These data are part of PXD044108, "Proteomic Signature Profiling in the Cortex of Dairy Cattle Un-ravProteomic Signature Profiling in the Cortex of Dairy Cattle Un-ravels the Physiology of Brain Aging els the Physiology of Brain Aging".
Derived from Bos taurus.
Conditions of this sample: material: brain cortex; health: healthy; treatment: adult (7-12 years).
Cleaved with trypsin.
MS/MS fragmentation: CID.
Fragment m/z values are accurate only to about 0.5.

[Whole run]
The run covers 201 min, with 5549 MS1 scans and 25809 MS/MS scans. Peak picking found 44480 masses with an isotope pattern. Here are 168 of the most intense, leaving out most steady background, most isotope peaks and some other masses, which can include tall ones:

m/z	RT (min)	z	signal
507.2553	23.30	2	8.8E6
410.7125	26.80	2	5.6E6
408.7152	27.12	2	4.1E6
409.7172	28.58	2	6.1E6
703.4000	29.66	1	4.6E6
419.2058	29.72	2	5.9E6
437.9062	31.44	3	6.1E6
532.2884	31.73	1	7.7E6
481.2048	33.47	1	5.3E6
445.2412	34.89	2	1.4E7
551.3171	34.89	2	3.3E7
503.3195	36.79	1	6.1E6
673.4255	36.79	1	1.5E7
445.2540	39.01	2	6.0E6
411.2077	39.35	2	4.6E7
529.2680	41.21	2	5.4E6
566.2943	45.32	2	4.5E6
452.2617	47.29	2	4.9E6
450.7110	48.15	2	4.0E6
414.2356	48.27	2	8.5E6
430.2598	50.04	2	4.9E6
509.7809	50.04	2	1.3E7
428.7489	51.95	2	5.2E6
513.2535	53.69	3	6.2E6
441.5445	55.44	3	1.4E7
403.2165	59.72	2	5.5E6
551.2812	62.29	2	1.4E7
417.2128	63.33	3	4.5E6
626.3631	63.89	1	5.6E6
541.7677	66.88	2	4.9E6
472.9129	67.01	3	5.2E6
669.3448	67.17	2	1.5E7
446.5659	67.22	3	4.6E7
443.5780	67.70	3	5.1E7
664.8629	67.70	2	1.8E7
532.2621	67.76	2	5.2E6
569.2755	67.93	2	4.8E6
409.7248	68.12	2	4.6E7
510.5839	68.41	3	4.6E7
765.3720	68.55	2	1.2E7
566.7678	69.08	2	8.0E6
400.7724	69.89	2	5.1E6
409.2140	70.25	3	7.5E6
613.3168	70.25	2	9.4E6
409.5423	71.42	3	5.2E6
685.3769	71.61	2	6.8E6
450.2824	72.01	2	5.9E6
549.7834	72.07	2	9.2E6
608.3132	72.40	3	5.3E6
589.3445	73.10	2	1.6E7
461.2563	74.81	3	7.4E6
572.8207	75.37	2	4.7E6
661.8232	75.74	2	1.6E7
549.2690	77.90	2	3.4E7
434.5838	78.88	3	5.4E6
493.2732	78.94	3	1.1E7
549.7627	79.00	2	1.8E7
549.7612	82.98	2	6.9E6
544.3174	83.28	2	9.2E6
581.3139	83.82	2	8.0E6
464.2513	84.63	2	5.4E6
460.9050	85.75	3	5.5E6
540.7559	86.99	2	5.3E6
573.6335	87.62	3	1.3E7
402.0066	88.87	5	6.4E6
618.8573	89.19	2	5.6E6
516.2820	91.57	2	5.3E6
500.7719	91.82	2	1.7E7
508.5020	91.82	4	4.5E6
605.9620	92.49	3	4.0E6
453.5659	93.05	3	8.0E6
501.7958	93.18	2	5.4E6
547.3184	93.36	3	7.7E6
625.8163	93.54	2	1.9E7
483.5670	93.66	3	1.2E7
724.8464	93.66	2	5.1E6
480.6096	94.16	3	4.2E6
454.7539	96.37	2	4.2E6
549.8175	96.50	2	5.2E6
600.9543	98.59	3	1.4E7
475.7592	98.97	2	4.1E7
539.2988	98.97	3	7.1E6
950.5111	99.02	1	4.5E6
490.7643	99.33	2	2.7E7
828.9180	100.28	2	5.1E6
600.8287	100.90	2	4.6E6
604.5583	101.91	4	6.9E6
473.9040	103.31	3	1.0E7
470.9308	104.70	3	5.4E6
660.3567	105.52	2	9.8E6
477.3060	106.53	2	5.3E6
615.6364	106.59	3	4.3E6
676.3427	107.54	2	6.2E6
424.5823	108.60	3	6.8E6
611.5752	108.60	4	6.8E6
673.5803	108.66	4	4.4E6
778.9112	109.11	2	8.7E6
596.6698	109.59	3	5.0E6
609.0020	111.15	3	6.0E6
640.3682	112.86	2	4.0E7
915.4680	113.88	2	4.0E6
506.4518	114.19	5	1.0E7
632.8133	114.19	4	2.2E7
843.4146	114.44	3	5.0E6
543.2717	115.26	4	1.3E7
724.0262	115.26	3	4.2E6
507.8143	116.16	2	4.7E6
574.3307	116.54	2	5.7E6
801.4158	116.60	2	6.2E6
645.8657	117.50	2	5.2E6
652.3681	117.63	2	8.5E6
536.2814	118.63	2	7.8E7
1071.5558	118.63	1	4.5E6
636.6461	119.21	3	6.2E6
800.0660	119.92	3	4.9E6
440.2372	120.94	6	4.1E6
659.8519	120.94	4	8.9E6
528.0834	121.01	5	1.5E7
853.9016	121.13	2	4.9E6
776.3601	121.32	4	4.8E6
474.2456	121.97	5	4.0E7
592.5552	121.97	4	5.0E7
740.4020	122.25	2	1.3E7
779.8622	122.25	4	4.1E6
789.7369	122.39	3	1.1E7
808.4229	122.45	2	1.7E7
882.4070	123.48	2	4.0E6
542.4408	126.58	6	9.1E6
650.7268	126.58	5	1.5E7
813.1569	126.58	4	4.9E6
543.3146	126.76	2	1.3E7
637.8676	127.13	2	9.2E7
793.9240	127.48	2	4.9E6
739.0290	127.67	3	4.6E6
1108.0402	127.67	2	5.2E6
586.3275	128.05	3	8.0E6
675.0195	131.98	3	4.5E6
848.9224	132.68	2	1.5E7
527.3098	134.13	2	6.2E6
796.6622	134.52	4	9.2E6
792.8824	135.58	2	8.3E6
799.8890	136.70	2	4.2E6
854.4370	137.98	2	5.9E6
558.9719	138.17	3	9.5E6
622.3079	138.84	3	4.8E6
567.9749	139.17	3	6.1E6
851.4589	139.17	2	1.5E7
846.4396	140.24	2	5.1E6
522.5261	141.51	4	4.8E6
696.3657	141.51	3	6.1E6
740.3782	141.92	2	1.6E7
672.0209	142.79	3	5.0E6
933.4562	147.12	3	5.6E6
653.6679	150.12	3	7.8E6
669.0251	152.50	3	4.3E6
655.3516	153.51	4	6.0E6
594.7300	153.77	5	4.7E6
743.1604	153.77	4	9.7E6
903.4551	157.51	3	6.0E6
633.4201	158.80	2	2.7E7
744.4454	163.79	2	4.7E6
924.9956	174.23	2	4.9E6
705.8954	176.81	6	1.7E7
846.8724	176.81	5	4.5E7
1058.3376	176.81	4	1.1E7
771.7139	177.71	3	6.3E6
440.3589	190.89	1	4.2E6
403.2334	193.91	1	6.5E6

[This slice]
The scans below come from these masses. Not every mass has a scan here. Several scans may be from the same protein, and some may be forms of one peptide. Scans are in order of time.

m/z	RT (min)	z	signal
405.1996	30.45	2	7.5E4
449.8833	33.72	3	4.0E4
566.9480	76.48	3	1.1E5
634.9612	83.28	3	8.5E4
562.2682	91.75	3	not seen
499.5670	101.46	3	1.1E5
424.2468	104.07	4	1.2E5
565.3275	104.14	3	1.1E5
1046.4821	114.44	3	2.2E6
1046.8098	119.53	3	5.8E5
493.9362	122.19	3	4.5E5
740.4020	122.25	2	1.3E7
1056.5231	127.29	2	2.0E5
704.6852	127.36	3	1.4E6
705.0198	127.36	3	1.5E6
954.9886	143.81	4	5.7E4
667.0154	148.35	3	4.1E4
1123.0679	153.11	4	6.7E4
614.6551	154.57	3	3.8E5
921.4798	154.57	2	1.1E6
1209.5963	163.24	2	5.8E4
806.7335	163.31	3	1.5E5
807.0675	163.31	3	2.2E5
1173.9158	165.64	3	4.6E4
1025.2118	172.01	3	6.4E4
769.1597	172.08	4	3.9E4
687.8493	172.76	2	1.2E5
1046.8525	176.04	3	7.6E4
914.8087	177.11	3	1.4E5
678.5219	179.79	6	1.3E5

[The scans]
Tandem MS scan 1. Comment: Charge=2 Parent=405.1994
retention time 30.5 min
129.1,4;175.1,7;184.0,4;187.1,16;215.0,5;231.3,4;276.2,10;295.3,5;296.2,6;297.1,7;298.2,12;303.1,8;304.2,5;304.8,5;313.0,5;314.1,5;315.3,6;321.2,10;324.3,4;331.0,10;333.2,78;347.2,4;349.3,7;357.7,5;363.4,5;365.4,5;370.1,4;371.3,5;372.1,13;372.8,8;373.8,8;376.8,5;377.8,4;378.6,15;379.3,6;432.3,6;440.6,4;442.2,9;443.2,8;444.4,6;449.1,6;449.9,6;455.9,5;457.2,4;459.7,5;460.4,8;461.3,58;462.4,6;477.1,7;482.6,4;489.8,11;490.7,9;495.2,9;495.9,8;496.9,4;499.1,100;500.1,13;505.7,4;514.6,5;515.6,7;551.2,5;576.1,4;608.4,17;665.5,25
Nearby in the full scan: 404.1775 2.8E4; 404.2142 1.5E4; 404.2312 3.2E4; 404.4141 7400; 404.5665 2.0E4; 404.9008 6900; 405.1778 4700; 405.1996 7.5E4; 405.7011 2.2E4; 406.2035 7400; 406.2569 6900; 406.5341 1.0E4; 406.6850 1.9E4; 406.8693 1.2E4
Peak annotations: 333.2 y3, 461.3 y4, 665.5 y6, 608.4 y5, 321.2 a4, 276.2 y2, 349.3 b4, 477.1 b5, 175.1 y1, 462.4 y4 isotope, 315.3 y3-18
Best match: GSGFQGTR
Match probability: 99%
Close rivals: none in contention
Source protein: A-type potassium channel modulatory protein DPP6 (DPP6, P42659)

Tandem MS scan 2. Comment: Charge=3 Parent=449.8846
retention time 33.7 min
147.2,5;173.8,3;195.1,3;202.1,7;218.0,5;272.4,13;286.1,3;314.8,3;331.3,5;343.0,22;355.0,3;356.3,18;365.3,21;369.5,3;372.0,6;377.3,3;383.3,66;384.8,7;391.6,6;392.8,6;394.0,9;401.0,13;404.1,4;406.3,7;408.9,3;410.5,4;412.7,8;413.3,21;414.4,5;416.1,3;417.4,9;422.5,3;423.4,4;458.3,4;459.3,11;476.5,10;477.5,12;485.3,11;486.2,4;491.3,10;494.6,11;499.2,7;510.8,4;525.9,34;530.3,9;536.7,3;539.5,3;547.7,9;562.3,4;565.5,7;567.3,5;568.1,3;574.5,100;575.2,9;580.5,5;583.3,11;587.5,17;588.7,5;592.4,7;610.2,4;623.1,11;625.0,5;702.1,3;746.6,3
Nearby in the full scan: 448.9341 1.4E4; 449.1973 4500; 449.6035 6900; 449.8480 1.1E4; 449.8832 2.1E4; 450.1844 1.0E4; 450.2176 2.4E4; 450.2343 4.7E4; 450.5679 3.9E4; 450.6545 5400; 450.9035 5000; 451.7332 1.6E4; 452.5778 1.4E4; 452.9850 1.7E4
Peak annotations: 574.5 y10^2+, 383.3 y10^3+, 587.5 y6, 485.3 y9-18^2+, 494.6 y9^2+, 459.3 y4, 530.3 y5, 218.0 y2, 331.3 y3, 147.2 y1
Best match: EAC[+57.0215]REDGAQIAK
Match probability: 99%
Close rivals: none in contention
Source protein: a variant or close relative of Hyaluronan and proteoglycan link protein 1 (HAPLN1, P55252)

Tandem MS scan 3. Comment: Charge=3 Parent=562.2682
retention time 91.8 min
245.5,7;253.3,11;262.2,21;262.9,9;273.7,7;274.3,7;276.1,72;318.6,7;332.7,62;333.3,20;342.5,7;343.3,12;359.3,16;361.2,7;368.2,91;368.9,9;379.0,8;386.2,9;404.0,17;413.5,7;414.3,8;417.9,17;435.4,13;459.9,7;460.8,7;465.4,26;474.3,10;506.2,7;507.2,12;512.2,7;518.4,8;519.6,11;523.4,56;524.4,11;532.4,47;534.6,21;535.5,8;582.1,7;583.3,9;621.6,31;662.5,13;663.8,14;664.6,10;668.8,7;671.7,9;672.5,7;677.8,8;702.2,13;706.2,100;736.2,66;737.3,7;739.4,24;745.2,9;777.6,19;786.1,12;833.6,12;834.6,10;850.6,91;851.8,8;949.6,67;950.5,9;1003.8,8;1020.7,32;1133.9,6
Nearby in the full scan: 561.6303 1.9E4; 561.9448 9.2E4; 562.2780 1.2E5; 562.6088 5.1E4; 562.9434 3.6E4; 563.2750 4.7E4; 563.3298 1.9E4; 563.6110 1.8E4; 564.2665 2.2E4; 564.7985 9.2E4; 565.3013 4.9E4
Peak annotations: nothing assigned
Best match: unknown

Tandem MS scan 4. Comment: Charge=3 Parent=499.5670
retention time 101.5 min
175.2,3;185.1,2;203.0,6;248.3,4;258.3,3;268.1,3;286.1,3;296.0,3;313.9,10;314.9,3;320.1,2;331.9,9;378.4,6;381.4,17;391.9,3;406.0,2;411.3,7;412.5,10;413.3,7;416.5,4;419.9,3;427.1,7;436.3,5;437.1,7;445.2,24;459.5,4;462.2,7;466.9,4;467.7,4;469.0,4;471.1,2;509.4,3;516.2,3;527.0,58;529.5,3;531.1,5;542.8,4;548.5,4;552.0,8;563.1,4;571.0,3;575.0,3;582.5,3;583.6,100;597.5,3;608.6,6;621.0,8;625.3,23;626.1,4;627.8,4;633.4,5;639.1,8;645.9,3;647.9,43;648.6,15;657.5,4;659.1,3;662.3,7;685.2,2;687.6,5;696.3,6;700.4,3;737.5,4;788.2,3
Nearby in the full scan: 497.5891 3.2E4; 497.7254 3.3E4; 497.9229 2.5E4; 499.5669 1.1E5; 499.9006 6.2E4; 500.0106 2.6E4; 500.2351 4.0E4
Peak annotations: 583.6 y9^2+, 527.0 y8^2+, 647.9 y10^2+, 445.2 b4 or y7^2+, 381.4 y6^2+, 313.9 b3-18, 331.9 b3 or y5^2+, 639.1 y10-18^2+, 662.3 y5, 203.0 b2
Best match: DSELYQVFHAC[+57.0215]K
Match probability: 99%
Close rivals: none in contention
Source protein: Dihydropyrimidinase-related protein 5 (DPYSL5, A8E641)

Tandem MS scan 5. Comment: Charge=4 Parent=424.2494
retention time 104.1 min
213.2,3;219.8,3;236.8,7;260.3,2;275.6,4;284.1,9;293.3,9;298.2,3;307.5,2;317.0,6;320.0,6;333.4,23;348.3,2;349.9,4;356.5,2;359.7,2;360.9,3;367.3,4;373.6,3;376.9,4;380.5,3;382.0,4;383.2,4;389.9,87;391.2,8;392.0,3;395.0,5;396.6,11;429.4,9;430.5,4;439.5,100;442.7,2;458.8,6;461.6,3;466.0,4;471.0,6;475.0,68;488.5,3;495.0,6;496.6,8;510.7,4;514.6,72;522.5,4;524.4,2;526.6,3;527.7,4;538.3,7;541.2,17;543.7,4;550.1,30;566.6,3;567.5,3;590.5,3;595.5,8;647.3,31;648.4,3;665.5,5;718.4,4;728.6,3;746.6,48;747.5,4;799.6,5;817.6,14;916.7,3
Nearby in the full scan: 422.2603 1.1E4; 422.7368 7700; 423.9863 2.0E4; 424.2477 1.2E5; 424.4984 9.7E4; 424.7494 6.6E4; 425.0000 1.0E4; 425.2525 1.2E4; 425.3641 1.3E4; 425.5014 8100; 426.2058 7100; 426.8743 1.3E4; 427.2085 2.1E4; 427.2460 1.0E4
Peak annotations: 439.5 y8^2+, 389.9 y7^2+, 475.0 y9^2+, 746.6 b7, 647.3 b6, 333.4 y6^2+, 817.6 b8, 429.4 y4, 293.3 y8^3+, 284.1 y5^2+, 665.5 y6, 747.5 b7 isotope, 916.7 b9, 648.4 b6 isotope, 566.6 y5
Best match: TPYLGDVAVIVHPGKK
Match probability: 90%
Close rivals: none in contention
Source protein: Dihydropyrimidinase-related protein 5 (DPYSL5, A8E641)

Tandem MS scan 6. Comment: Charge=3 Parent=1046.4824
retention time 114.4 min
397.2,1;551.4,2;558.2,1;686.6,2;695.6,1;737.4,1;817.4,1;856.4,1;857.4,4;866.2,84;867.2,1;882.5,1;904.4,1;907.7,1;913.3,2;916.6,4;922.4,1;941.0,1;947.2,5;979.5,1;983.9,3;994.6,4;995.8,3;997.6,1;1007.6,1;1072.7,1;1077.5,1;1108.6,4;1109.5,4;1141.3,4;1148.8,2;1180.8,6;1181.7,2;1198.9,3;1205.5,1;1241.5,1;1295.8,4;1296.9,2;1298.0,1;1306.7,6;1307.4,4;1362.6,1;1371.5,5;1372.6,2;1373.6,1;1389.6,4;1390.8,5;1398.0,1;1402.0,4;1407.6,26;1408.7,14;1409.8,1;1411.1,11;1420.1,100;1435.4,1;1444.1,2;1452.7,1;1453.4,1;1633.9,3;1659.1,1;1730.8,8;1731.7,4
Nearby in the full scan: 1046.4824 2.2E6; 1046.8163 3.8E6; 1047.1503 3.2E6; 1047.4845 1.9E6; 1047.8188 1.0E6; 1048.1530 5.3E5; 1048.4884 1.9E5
Peak annotations: 1420.1 y25^2+, 866.2 y15^2+, 1407.6 b13, 1408.7 y12, 1411.1 y25-18^2+ or y25-17^2+, 1730.8 y15, 1180.8 y10, 947.2 y25^3+, 1390.8 y12-18, 1389.6 b13-18, 1109.5 y9, 1731.7 y15 isotope, 994.6 y8, 857.4 b8, 1295.8 y11, 1141.3 y20^2+, 916.6 y16^2+, 1633.9 y14, 1198.9 y21^2+, 1296.9 y11 isotope, 1181.7 y10 isotope, 1409.8 y12 isotope
Best match: NGQPESEDKYGTTPPQLDADSSYFLYSK
Match probability: 99%
Close rivals: none in contention
Source protein: Ig-like domain-containing protein (A0A3Q1M3L6)

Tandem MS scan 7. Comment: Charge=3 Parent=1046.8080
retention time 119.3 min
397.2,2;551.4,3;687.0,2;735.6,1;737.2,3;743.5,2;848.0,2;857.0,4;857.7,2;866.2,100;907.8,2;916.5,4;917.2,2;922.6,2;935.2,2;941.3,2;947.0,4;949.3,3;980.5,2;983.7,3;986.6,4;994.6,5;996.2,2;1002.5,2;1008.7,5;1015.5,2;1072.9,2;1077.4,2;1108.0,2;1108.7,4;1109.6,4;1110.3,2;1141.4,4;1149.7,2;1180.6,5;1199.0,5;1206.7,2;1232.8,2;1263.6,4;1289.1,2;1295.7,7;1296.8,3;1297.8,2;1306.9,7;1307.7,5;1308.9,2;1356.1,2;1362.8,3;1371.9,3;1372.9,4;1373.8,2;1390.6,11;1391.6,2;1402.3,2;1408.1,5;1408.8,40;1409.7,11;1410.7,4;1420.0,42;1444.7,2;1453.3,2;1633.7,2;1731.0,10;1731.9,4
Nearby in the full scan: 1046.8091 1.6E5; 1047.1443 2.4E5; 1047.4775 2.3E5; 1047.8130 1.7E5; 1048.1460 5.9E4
Relative to scan 6, this peptide measures about 0.98 Da heavier. Recurring here: scan 6's y8, y10, y11, y12, y15, y16^2+, y20^2+ and y25^2+.
Peak annotations: 866.2 y15^2+ or b16^2+, 1420.0 y25^2+, 1408.8 y12, 1390.6 b13-18, 1409.7 y12 isotope, 1731.0 y15, 1295.7 y11, 1180.6 y10, 994.6 y8, 1307.7 b12, 916.5 y16^2+, 1731.9 y15 isotope, 1141.4 y20^2+, 1296.8 y11 isotope, 1015.5 b19^2+, 397.2 y3, 1206.7 b11, 1232.8 b23-18^2+, 1077.4 y19^2+, 1391.6 b13-18 isotope
Best match: N[+0.9840]GQPESEDKYGTTPPQLDADSSYFLYSK
Match probability: 65%
Close rivals: NGQ[+0.9840]PESEDKYGTTPPQLDADSSYFLYSK 5%
Positional isomers that this scan does not fully resolve.
Source protein: Ig-like domain-containing protein (A0A3Q1M3L6), if the peptide is right

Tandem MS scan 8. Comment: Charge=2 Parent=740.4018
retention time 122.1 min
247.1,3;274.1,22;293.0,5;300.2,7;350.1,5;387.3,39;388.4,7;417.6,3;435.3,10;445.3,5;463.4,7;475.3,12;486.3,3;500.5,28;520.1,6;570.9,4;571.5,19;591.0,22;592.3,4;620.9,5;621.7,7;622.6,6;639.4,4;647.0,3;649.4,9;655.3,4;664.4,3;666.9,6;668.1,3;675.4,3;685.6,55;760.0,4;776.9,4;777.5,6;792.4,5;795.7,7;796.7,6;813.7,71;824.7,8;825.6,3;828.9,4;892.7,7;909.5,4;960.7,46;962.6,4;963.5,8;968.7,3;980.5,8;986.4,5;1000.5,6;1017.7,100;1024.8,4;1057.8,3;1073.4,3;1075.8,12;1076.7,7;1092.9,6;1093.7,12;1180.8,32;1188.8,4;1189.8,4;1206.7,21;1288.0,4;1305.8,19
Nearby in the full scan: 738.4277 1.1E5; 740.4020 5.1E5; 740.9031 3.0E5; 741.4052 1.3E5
Peak annotations: 1017.7 y9, 813.7 y7, 685.6 y6, 960.7 y8, 387.3 y3, 1180.8 y10, 500.5 y4, 274.1 y2, 591.0 y10^2+, 1206.7 b11, 1305.8 b12, 571.5 y5, 1093.7 b10, 435.3 a4, 649.4 b6-18, 980.5 b9, 963.5 b9-17, 388.4 y3 isotope, 463.4 b4, 300.2 b3, 777.5 b7-18, 445.3 b4-18, 1188.8 b11-18, 962.6 b9-18, 639.4 a6, 909.5 b8
Best match: LGEYGFQNALIVR
Match probability: 99%
Close rivals: none in contention
Source protein: Albumin (ALB, P02769)

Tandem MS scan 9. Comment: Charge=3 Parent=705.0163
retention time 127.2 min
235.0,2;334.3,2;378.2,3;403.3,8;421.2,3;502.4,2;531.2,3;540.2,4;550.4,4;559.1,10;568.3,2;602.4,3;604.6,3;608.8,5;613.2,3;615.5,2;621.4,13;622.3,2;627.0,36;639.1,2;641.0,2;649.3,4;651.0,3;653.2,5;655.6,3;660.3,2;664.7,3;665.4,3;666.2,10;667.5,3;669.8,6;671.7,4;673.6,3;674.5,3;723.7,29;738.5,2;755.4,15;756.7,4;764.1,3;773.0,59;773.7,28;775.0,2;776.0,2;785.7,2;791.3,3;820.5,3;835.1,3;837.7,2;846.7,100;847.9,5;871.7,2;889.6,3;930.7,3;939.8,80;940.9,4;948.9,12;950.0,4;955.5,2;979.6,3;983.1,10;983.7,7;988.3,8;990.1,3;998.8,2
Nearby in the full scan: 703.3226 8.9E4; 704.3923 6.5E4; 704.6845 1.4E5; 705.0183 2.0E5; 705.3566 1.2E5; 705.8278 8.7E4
Peak annotations: 846.7 y15^2+, 939.8 y16^2+, 773.0 y14^2+, 627.0 y16^3+, 723.7 y13^2+, 621.4 y16-18^3+ or y16-17^3+, 666.2 y12^2+, 559.1 y10^2+ or y15-18^3+, 988.3 y9, 983.7 y17^2+, 608.8 y11^2+, 649.3 b5-18, 421.2 b3, 889.6 y8, 602.4 y5, 568.3 b4, 235.0 b2
Best match: FSWFVDDVEVN[+0.9840]TATTKPR
Match probability: 85%
Close rivals: none in contention
Source protein: Ig-like domain-containing protein (A0A3Q1M3L6)

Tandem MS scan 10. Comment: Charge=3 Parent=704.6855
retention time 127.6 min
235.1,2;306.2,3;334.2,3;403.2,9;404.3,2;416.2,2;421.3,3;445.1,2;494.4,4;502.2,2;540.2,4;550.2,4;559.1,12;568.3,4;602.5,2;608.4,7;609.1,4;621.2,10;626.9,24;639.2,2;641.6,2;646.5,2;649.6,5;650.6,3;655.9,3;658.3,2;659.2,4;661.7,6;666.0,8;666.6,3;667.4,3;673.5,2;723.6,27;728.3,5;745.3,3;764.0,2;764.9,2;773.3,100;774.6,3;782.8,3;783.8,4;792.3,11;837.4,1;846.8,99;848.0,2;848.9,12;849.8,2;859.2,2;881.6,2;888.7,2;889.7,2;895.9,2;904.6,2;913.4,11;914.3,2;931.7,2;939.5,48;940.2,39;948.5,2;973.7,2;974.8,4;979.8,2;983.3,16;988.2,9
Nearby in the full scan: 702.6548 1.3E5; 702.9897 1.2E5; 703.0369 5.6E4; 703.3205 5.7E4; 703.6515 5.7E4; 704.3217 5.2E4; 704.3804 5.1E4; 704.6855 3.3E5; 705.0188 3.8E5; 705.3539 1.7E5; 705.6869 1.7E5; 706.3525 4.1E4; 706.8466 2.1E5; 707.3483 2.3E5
Compared with scan 9, this peptide measures about 0.99 Da lighter. Recurring here: scan 9's y11^2+, y12^2+, y13^2+, y14^2+, y15^2+, y16^2+, y16^3+ and y17^2+.
Peak annotations: 773.3 y14^2+, 846.8 y15^2+, 939.5 y16^2+, 723.6 y13^2+, 626.9 y16^3+, 983.3 y17^2+, 559.1 y10^2+, 403.2 b3-18, 666.0 y12^2+, 608.4 y11^2+, 568.3 b4, 494.4 y9^2+, 774.6 y7, 421.3 b3, 667.4 b5, 888.7 y8, 404.3 b3-18 isotope, 889.7 y8 isotope
Best match: FSWFVDDVEVNTATTKPR
Match probability: 99%
Close rivals: none in contention
Source protein: Ig-like domain-containing protein (A0A3Q1M3L6)

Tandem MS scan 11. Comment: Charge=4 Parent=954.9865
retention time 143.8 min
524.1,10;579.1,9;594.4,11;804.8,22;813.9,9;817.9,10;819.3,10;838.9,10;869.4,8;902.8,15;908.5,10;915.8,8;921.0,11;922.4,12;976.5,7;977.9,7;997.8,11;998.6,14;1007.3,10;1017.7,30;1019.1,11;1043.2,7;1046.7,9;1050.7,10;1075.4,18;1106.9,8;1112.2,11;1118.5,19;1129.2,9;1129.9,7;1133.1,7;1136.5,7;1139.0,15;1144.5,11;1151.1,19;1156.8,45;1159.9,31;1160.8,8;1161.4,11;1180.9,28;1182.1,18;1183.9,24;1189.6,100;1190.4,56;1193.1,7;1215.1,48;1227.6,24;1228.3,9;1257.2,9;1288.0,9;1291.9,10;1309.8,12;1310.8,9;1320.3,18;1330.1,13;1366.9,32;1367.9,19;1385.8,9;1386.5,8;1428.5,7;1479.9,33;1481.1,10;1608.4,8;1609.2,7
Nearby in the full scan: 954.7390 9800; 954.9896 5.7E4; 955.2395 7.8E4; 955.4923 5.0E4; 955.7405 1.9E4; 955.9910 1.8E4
Peak annotations: 1189.6 y30^3+, 1479.9 y13, 1366.9 y12, 1159.9 b10, 1017.7 y9, 1180.9 y10, 804.8 y14^2+, 1367.9 y12 isotope, 1320.3 y22-18^2+, 1309.8 y11, 594.4 b5, 997.8 y17-18^2+, 1144.5 y19^2+, 1291.9 y11-18, 1481.1 y13 isotope, 524.1 b9^2+, 1288.0 b11, 1310.8 y11 isotope, 1046.7 b9, 1385.8 y23^2+, 1160.8 b10 isotope, 869.4 y15^2+
Best match: HLVDEPQNLIKQNC[+57.0215]DQFEKLGEYGFQNALIVR picked at isotope +1
Match probability: 80%
Close rivals: HLVDEPQNLIKQNC[+57.0215]DQ[+0.9840]FEKLGEYGFQNALIVR 5%
A deamidated peptide is hard to tell from a heavier isotope of the unmodified one.
Source protein: Albumin (ALB, P02769)

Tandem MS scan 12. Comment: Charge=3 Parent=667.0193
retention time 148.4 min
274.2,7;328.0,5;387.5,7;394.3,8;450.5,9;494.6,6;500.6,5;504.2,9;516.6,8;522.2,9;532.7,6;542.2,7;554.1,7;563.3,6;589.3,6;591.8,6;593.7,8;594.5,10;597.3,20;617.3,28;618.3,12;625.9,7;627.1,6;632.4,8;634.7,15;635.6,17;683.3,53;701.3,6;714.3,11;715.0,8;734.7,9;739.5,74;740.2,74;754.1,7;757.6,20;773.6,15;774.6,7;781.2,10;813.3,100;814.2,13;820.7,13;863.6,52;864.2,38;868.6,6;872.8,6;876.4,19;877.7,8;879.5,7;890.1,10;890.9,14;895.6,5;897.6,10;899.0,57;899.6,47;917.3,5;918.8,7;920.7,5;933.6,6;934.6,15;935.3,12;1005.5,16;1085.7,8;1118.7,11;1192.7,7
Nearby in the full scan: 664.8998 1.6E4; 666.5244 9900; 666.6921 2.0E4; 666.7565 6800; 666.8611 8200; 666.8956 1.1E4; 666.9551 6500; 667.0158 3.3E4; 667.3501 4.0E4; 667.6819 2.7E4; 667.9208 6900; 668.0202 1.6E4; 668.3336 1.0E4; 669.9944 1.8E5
Peak annotations: 813.3 y14^2+, 739.5 y13^2+, 899.0 y16^2+, 683.3 y12^2+, 863.6 y15^2+, 617.3 b6-18, 597.3 y10^2+, 1005.5 y8, 934.6 y7, 618.3 b6-18 isotope, 890.1 y16-18^2+, 450.5 y3, 504.2 b5-18, 522.2 b5, 274.2 b3, 554.1 y9^2+, 563.3 y4
Best match: MAATFIGNSTAIQ[+0.9840]ELFKR
Match probability: 45%
Close rivals: MAATFIGN[+0.9840]STAIQELFKR 40%
Positional isomers that this scan does not fully resolve.
Source protein: Tubulin beta-4A chain (TUBB4A, Q3ZBU7), if the peptide is right

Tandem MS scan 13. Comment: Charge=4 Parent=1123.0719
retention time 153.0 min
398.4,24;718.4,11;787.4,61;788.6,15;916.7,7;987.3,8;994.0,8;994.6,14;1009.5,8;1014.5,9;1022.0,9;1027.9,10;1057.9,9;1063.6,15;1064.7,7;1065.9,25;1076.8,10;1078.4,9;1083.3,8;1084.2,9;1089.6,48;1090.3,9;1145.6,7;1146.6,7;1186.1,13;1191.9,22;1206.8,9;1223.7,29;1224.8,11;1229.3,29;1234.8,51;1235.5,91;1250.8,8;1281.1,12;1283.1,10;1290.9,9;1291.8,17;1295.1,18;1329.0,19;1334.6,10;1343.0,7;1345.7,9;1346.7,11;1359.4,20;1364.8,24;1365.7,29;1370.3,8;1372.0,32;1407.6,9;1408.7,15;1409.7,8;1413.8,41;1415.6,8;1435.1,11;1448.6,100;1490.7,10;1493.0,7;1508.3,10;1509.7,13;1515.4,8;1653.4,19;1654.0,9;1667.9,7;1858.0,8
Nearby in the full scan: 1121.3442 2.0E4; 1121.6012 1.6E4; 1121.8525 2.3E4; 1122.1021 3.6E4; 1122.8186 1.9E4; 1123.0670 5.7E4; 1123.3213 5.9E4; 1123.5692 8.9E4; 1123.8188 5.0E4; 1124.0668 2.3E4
Peak annotations: 787.4 y7, 1234.8 b33^3+, 1089.6 b30^3+, 1413.8 y38^3+, 1223.7 y10, 1065.9 b29^3+, 1364.8 y37^3+, 1191.9 b32^3+, 1329.0 b36^3+, 1408.7 y12, 788.6 y7 isotope, 1063.6 y9, 1509.7 y13, 1224.8 y10 isotope, 1490.7 b27^2+, 1027.9 b28^3+, 1014.5 b9, 1290.9 b35^3+, 987.3 b18^2+, 1409.7 y12 isotope, 994.0 b27^3+, 1064.7 y9 isotope, 916.7 y8
Best match: IHFPLATYAPVISAEKAYHEQLSVAEITNAC[+57.0215]FEPANQMVK picked at isotope +1
Match probability: 85%
Close rivals: none in contention
Source protein: Tubulin alpha-1B chain (P81947) (or a close relative)

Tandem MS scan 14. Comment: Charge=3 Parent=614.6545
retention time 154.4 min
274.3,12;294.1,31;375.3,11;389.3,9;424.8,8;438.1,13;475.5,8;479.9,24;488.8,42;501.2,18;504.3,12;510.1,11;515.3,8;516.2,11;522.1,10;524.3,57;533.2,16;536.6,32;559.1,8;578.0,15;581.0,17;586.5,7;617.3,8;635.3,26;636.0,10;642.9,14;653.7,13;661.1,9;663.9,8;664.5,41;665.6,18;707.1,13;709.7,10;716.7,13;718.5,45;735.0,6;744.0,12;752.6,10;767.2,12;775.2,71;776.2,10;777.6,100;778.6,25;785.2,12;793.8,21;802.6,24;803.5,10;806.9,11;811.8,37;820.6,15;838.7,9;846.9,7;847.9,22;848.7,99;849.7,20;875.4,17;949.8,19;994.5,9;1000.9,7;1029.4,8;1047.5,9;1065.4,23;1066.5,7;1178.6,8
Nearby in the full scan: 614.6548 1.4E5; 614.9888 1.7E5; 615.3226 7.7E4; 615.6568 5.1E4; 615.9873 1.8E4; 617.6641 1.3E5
Peak annotations: 777.6 y6, 848.7 y7 or b16^2+, 775.2 b15^2+, 524.3 b11-18^2+, 718.5 b14^2+, 488.8 b10-18^2+, 664.5 y5, 811.8 y15-18^2+, 536.6 y4, 294.1 y2, 635.3 b6, 778.6 y6 isotope, 949.8 y8, 665.6 y5 isotope, 581.0 b12-18^2+, 820.6 y15^2+, 785.2 y14^2+, 504.3 b5-18, 274.3 b3, 375.3 b4, 709.7 b14-18^2+, 661.1 y12^2+, 994.5 b10, 389.3 y3-18 or y6^2+, 424.8 y7^2+, 475.5 y8^2+, 1178.6 b12, 617.3 b6-18
Best match: MAATFIGNSTAIQELFK
Match probability: 99%
Close rivals: none in contention
Source protein: Tubulin beta-4A chain (TUBB4A, Q3ZBU7)

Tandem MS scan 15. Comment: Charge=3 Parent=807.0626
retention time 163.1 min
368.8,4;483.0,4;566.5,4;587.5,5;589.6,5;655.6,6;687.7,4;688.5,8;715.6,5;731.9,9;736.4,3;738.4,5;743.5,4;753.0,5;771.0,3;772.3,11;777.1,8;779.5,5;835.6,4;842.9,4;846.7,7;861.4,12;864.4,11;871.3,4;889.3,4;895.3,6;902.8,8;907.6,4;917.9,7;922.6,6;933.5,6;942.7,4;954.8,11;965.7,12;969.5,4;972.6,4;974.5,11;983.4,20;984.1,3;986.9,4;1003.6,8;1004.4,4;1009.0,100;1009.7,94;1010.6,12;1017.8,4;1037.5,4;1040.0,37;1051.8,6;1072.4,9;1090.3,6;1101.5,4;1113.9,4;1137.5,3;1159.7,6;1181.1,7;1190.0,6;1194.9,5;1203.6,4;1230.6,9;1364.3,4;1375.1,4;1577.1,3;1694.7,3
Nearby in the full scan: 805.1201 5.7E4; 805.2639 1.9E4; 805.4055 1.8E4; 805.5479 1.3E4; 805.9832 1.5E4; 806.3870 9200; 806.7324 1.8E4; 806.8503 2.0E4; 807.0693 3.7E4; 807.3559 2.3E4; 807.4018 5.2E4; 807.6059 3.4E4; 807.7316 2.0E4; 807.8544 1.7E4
Peak annotations: 1040.0 y18^2+, 983.4 y17^2+, 954.8 y16^2+, 864.4 y15-18^2+, 974.5 y17-18^2+, 1230.6 b12, 846.7 b16-18^2+, 1159.7 b11, 687.7 y12^2+, 969.5 y8
Best match: GALVLGYEGWLAGYQMN[+0.9840]FETAK
Match probability: 40%
Close rivals: GALVLGYEGWLAGYQ[+0.9840]MNFETAK 25%
Positional isomers that this scan does not fully resolve.
Source protein: Non-selective voltage-gated ion channel VDAC1 (VDAC1, P45879), if the peptide is right

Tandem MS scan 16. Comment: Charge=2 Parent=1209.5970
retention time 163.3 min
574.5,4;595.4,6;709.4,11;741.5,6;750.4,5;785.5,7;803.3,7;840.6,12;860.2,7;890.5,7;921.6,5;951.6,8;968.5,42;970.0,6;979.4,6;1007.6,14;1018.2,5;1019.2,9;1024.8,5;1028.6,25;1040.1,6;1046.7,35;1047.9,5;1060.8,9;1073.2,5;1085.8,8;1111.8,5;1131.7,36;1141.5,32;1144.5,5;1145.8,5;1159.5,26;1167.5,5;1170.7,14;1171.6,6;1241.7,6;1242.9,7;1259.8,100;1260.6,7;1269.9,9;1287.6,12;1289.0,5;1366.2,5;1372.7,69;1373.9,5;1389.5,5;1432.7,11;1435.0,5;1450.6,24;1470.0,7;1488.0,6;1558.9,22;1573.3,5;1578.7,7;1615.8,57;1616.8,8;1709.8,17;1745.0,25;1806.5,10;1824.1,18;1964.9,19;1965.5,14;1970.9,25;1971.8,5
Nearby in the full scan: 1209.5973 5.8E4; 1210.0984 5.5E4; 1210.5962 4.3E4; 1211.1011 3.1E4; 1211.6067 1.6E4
Peak annotations: 1259.8 y11, 1372.7 y12, 1615.8 y14, 968.5 y8, 1131.7 y9, 1046.7 b10, 1141.5 b11-18, 1159.5 b11, 1970.9 b18, 1745.0 y15, 1028.6 b10-18, 1450.6 b14, 1558.9 y13, 1964.9 y17, 1824.1 b17, 1709.8 b16, 1170.7 y10-18, 1287.6 b13, 840.6 y7, 709.4 y6, 1432.7 b14-18, 1616.8 y14 isotope, 1260.6 y11 isotope, 785.5 b8-18, 1578.7 b15, 595.4 y5, 1241.7 y11-18, 1047.9 b10 isotope, 1145.8 y20^2+, 1971.8 b18 isotope
Best match: GALVLGYEGWLAGYQMNFETAK
Match probability: 99%
Close rivals: none in contention
Source protein: Non-selective voltage-gated ion channel VDAC1 (VDAC1, P45879)

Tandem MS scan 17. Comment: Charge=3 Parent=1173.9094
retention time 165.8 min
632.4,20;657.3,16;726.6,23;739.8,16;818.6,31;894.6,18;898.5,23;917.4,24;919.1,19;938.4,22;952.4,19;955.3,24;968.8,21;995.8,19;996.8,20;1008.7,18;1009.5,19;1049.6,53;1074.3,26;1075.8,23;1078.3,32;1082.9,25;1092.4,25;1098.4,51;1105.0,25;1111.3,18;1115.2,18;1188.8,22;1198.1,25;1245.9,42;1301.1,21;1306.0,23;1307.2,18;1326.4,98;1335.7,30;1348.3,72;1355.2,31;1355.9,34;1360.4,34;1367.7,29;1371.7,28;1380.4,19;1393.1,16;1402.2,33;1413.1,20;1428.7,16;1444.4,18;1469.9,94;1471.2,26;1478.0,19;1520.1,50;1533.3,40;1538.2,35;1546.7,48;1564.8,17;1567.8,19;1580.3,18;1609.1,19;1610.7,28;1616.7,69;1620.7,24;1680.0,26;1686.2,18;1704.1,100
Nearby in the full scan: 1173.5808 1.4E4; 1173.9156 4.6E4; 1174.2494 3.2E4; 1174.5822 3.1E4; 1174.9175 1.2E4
Peak annotations: 1704.1 y17, 1469.9 y15, 1546.7 y29^2+, 1355.9 y13, 1402.2 y27^2+, 818.6 b7, 1074.3 b20-18^2+, 1680.0 b15, 1413.1 y14, 996.8 y8, 1478.0 b29-18^2+, 1609.1 b31^2+
Best match: KLADQ[+0.9840]C[+57.0215]TGLQGFLVFHSFGGGTGSGFTSLLMER
Match probability: 55%
Close rivals: KLADQC[+57.0215]TGLQGFLVFHSFGGGTGSGFTSLLMER picked at isotope +1 20%; KLADQC[+57.0215]TGLQ[+0.9840]GFLVFHSFGGGTGSGFTSLLMER 10%
Source protein: Tubulin alpha-1B chain (P81947) (or a close relative)

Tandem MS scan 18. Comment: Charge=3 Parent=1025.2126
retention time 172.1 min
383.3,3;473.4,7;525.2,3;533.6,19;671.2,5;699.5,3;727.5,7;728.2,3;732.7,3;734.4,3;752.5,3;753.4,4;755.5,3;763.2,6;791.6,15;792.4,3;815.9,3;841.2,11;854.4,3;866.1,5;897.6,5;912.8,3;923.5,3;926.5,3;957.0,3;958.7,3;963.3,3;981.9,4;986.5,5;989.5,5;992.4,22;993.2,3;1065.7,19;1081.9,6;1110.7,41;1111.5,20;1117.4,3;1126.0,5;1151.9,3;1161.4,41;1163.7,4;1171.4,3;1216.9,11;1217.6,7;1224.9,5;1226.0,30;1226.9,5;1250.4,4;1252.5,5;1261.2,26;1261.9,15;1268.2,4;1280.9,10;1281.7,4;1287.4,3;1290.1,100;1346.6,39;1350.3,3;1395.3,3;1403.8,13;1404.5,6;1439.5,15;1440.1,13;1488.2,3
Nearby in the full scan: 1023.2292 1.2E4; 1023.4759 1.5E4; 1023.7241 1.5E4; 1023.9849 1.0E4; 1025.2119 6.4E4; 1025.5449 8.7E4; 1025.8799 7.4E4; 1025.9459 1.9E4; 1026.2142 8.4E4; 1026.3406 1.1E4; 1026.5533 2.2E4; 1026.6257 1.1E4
Peak annotations: 1290.1 y24^2+, 1110.7 y20^2+, 1161.4 y21^2+, 1346.6 y25^2+, 1226.0 y22^2+, 1261.2 y23^2+, 992.4 y28^3+, 1065.7 y9, 533.6 y9^2+, 1439.5 y27^2+, 791.6 y14^2+, 1403.8 y26^2+, 841.2 y15^2+, 1216.9 y22-18^2+, 1280.9 b13 or y24-18^2+, 727.5 y12^2+, 473.4 y4, 897.6 y16^2+, 753.4 b8, 1163.7 y10-17, 699.5 y6, 383.3 b4, 854.4 b9
Best match: VPADLGAETGLQQLVGALC[+57.0215]DLPRPEGLQR
Match probability: 99%
Close rivals: none in contention
Source protein: Sepiapterin reductase (SPR, Q17QK8)

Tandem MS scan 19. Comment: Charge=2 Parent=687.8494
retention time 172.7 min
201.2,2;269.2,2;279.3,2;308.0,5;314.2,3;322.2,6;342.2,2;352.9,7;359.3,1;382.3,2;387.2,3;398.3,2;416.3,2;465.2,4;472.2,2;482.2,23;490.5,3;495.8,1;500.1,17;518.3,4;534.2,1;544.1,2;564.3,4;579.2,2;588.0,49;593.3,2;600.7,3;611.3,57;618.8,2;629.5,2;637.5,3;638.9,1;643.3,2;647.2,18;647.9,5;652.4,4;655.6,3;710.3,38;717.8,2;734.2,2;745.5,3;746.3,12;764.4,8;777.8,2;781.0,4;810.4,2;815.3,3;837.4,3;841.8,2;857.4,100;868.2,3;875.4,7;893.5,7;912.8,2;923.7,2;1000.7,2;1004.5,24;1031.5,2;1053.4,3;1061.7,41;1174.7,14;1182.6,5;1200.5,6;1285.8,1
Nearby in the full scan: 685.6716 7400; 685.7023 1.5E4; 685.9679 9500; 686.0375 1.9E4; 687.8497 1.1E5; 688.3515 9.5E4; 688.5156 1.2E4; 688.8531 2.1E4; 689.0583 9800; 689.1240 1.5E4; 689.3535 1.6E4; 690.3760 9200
Peak annotations: 857.4 y6, 611.3 y4, 588.0 y9^2+, 1061.7 y8, 710.3 y5, 1004.5 y7, 482.2 y3, 1174.7 y9, 746.3 b7-18, 764.4 b7, 893.5 b8, 875.4 b8-18, 1200.5 b10, 322.2 y2, 1182.6 b10-18, 518.3 b5, 465.2 y3-17, 314.2 b3
Best match: SILGFFVEC[+57.0215]FR
Match probability: 99%
Close rivals: none in contention
Source protein: A-type potassium channel modulatory protein DPP6 (DPP6, P42659)

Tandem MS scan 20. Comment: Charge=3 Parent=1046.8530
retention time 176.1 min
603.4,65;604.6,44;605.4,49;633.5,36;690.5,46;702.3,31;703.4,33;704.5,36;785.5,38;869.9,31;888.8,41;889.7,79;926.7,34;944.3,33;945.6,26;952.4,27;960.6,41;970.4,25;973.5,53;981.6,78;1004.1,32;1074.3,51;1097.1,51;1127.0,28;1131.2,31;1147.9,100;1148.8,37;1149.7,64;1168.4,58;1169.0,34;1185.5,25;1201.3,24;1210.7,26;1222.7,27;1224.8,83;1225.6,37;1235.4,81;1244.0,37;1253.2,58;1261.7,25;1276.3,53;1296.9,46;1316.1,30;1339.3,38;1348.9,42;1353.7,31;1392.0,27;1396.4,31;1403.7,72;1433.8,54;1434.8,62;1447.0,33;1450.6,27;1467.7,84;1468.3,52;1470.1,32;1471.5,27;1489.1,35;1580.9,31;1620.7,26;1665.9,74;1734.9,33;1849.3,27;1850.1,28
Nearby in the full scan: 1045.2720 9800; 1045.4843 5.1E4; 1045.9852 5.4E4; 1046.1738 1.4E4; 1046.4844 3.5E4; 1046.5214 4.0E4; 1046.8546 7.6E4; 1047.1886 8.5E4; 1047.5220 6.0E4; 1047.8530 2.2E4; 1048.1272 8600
Peak annotations: 1467.7 b28^2+, 1224.8 b23^2+, 1665.9 b15, 1253.2 b24^2+, 1168.4 b22^2+, 973.5 y10, 1074.3 b20-18^2+, 1296.9 b25^2+, 690.5 y7, 633.5 y6, 1353.7 b26^2+, 1316.1 y26^2+, 952.4 b8, 1201.3 y24^2+
Best match: VFEMTESQDPTMIGVAVDTIGILGSNVEGK picked at isotope +1
Match probability: 40%
Close rivals: none in contention
Source protein: 26S proteasome non-ATPase regulatory subunit 5 (PSMD5, Q0P5A6), if the peptide is right

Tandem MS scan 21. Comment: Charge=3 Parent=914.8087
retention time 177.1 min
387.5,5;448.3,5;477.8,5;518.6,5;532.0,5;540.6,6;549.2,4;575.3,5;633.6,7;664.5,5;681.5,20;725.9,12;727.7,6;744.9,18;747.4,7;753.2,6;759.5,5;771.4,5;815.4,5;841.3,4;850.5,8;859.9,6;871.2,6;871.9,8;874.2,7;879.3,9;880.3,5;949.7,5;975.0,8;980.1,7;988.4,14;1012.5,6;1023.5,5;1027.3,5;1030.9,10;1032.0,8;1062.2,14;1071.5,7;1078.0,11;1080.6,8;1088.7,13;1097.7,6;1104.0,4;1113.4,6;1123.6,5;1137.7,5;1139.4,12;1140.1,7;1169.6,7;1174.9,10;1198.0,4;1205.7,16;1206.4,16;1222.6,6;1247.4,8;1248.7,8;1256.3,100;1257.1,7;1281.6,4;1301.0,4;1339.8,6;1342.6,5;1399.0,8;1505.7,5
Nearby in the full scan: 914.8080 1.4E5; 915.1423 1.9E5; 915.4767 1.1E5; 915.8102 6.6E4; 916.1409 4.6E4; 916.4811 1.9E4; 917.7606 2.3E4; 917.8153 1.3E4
Peak annotations: 1256.3 b22^2+, 681.5 y6, 1205.7 b21^2+, 1088.7 y19-18^2+ or a10, 1139.4 y20-18^2+ or y20-17^2+, 1247.4 b22-18^2+, 975.0 b17^2+, 871.9 y15^2+, 874.2 b15^2+, 1097.7 y19^2+, 759.5 b7, 1505.7 b13, 448.3 b4, 1342.6 b12, 549.2 b5
Best match: YGQVTPLEIDILYQLSDLYNATGR
Match probability: 90%
Close rivals: none in contention
Source protein: Solute carrier family 25 member 12 (SLC25A12, A0AAA9SCC8)

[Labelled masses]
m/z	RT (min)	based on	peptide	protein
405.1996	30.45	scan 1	GSGFQGTR	DPP6
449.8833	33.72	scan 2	EAC[+57.0215]REDGAQIAK	a variant or close relative of HAPLN1
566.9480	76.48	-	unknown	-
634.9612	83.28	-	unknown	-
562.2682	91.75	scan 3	unknown	-
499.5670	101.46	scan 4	DSELYQVFHAC[+57.0215]K	DPYSL5
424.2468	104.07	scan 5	TPYLGDVAVIVHPGKK	DPYSL5
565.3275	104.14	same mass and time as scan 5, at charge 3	TPYLGDVAVIVHPGKK	DPYSL5
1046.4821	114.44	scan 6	NGQPESEDKYGTTPPQLDADSSYFLYSK	Ig-like domain-containing protein (A0A3Q1M3L6)
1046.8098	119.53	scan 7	N[+0.9840]GQPESEDKYGTTPPQLDADSSYFLYSK (uncertain)	Ig-like domain-containing protein (A0A3Q1M3L6), if the peptide is right
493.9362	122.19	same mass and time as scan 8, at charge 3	LGEYGFQNALIVR	ALB
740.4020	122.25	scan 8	LGEYGFQNALIVR	ALB
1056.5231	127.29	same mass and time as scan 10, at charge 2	FSWFVDDVEVNTATTKPR	Ig-like domain-containing protein (A0A3Q1M3L6)
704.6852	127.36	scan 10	FSWFVDDVEVNTATTKPR	Ig-like domain-containing protein (A0A3Q1M3L6)
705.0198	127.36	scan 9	FSWFVDDVEVN[+0.9840]TATTKPR	Ig-like domain-containing protein (A0A3Q1M3L6)
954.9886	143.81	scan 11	HLVDEPQNLIKQNC[+57.0215]DQFEKLGEYGFQNALIVR picked at isotope +1 (uncertain)	ALB
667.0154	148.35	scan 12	MAATFIGNSTAIQ[+0.9840]ELFKR (only a guess)	TUBB4A, if the peptide is right
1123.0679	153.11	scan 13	IHFPLATYAPVISAEKAYHEQLSVAEITNAC[+57.0215]FEPANQMVK picked at isotope +1	Tubulin alpha-1B chain (P81947) (or a close relative)
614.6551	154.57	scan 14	MAATFIGNSTAIQELFK	TUBB4A
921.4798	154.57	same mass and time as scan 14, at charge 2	MAATFIGNSTAIQELFK	TUBB4A
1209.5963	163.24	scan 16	GALVLGYEGWLAGYQMNFETAK	VDAC1
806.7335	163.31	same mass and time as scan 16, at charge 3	GALVLGYEGWLAGYQMNFETAK	VDAC1
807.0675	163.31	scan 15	GALVLGYEGWLAGYQMN[+0.9840]FETAK (only a guess)	VDAC1, if the peptide is right
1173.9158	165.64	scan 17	KLADQ[+0.9840]C[+57.0215]TGLQGFLVFHSFGGGTGSGFTSLLMER (modification uncertain)	Tubulin alpha-1B chain (P81947) (or a close relative)
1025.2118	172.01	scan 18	VPADLGAETGLQQLVGALC[+57.0215]DLPRPEGLQR	SPR
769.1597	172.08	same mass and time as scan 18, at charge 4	VPADLGAETGLQQLVGALC[+57.0215]DLPRPEGLQR	SPR
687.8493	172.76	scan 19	SILGFFVEC[+57.0215]FR	DPP6
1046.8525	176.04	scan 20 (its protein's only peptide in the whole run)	VFEMTESQDPTMIGVAVDTIGILGSNVEGK picked at isotope +1 (only a guess)	PSMD5, if the peptide is right (rests on one peptide)
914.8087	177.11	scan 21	YGQVTPLEIDILYQLSDLYNATGR	SLC25A12
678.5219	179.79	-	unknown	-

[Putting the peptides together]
- Scans 1 and 19: 2 peptides of A-type potassium channel modulatory protein DPP6 (DPP6, P42659). These scans cover residues 662-669 and 836-846 of its 863 residues.
- Scans 4 and 5: 2 peptides of Dihydropyrimidinase-related protein 5 (DPYSL5, A8E641). These scans cover residues 171-182 and 490-505 of its 564 residues.
- Scans 6, 9 and 10: 2 peptides of Ig-like domain-containing protein (A0A3Q1M3L6). These scans cover residues 181-198 and 290-317 of its 425 residues. Scan 7 may belong here too.
- Scans 8 and 11: 2 peptides of Albumin (ALB, P02769). These scans cover residues 402-433 of its 607 residues.
- Scans 13 and 17: 2 peptides of Tubulin alpha-1B chain (P81947). These scans cover residues 124-156 and 265-304 of its 451 residues. Each could also come from a close relative.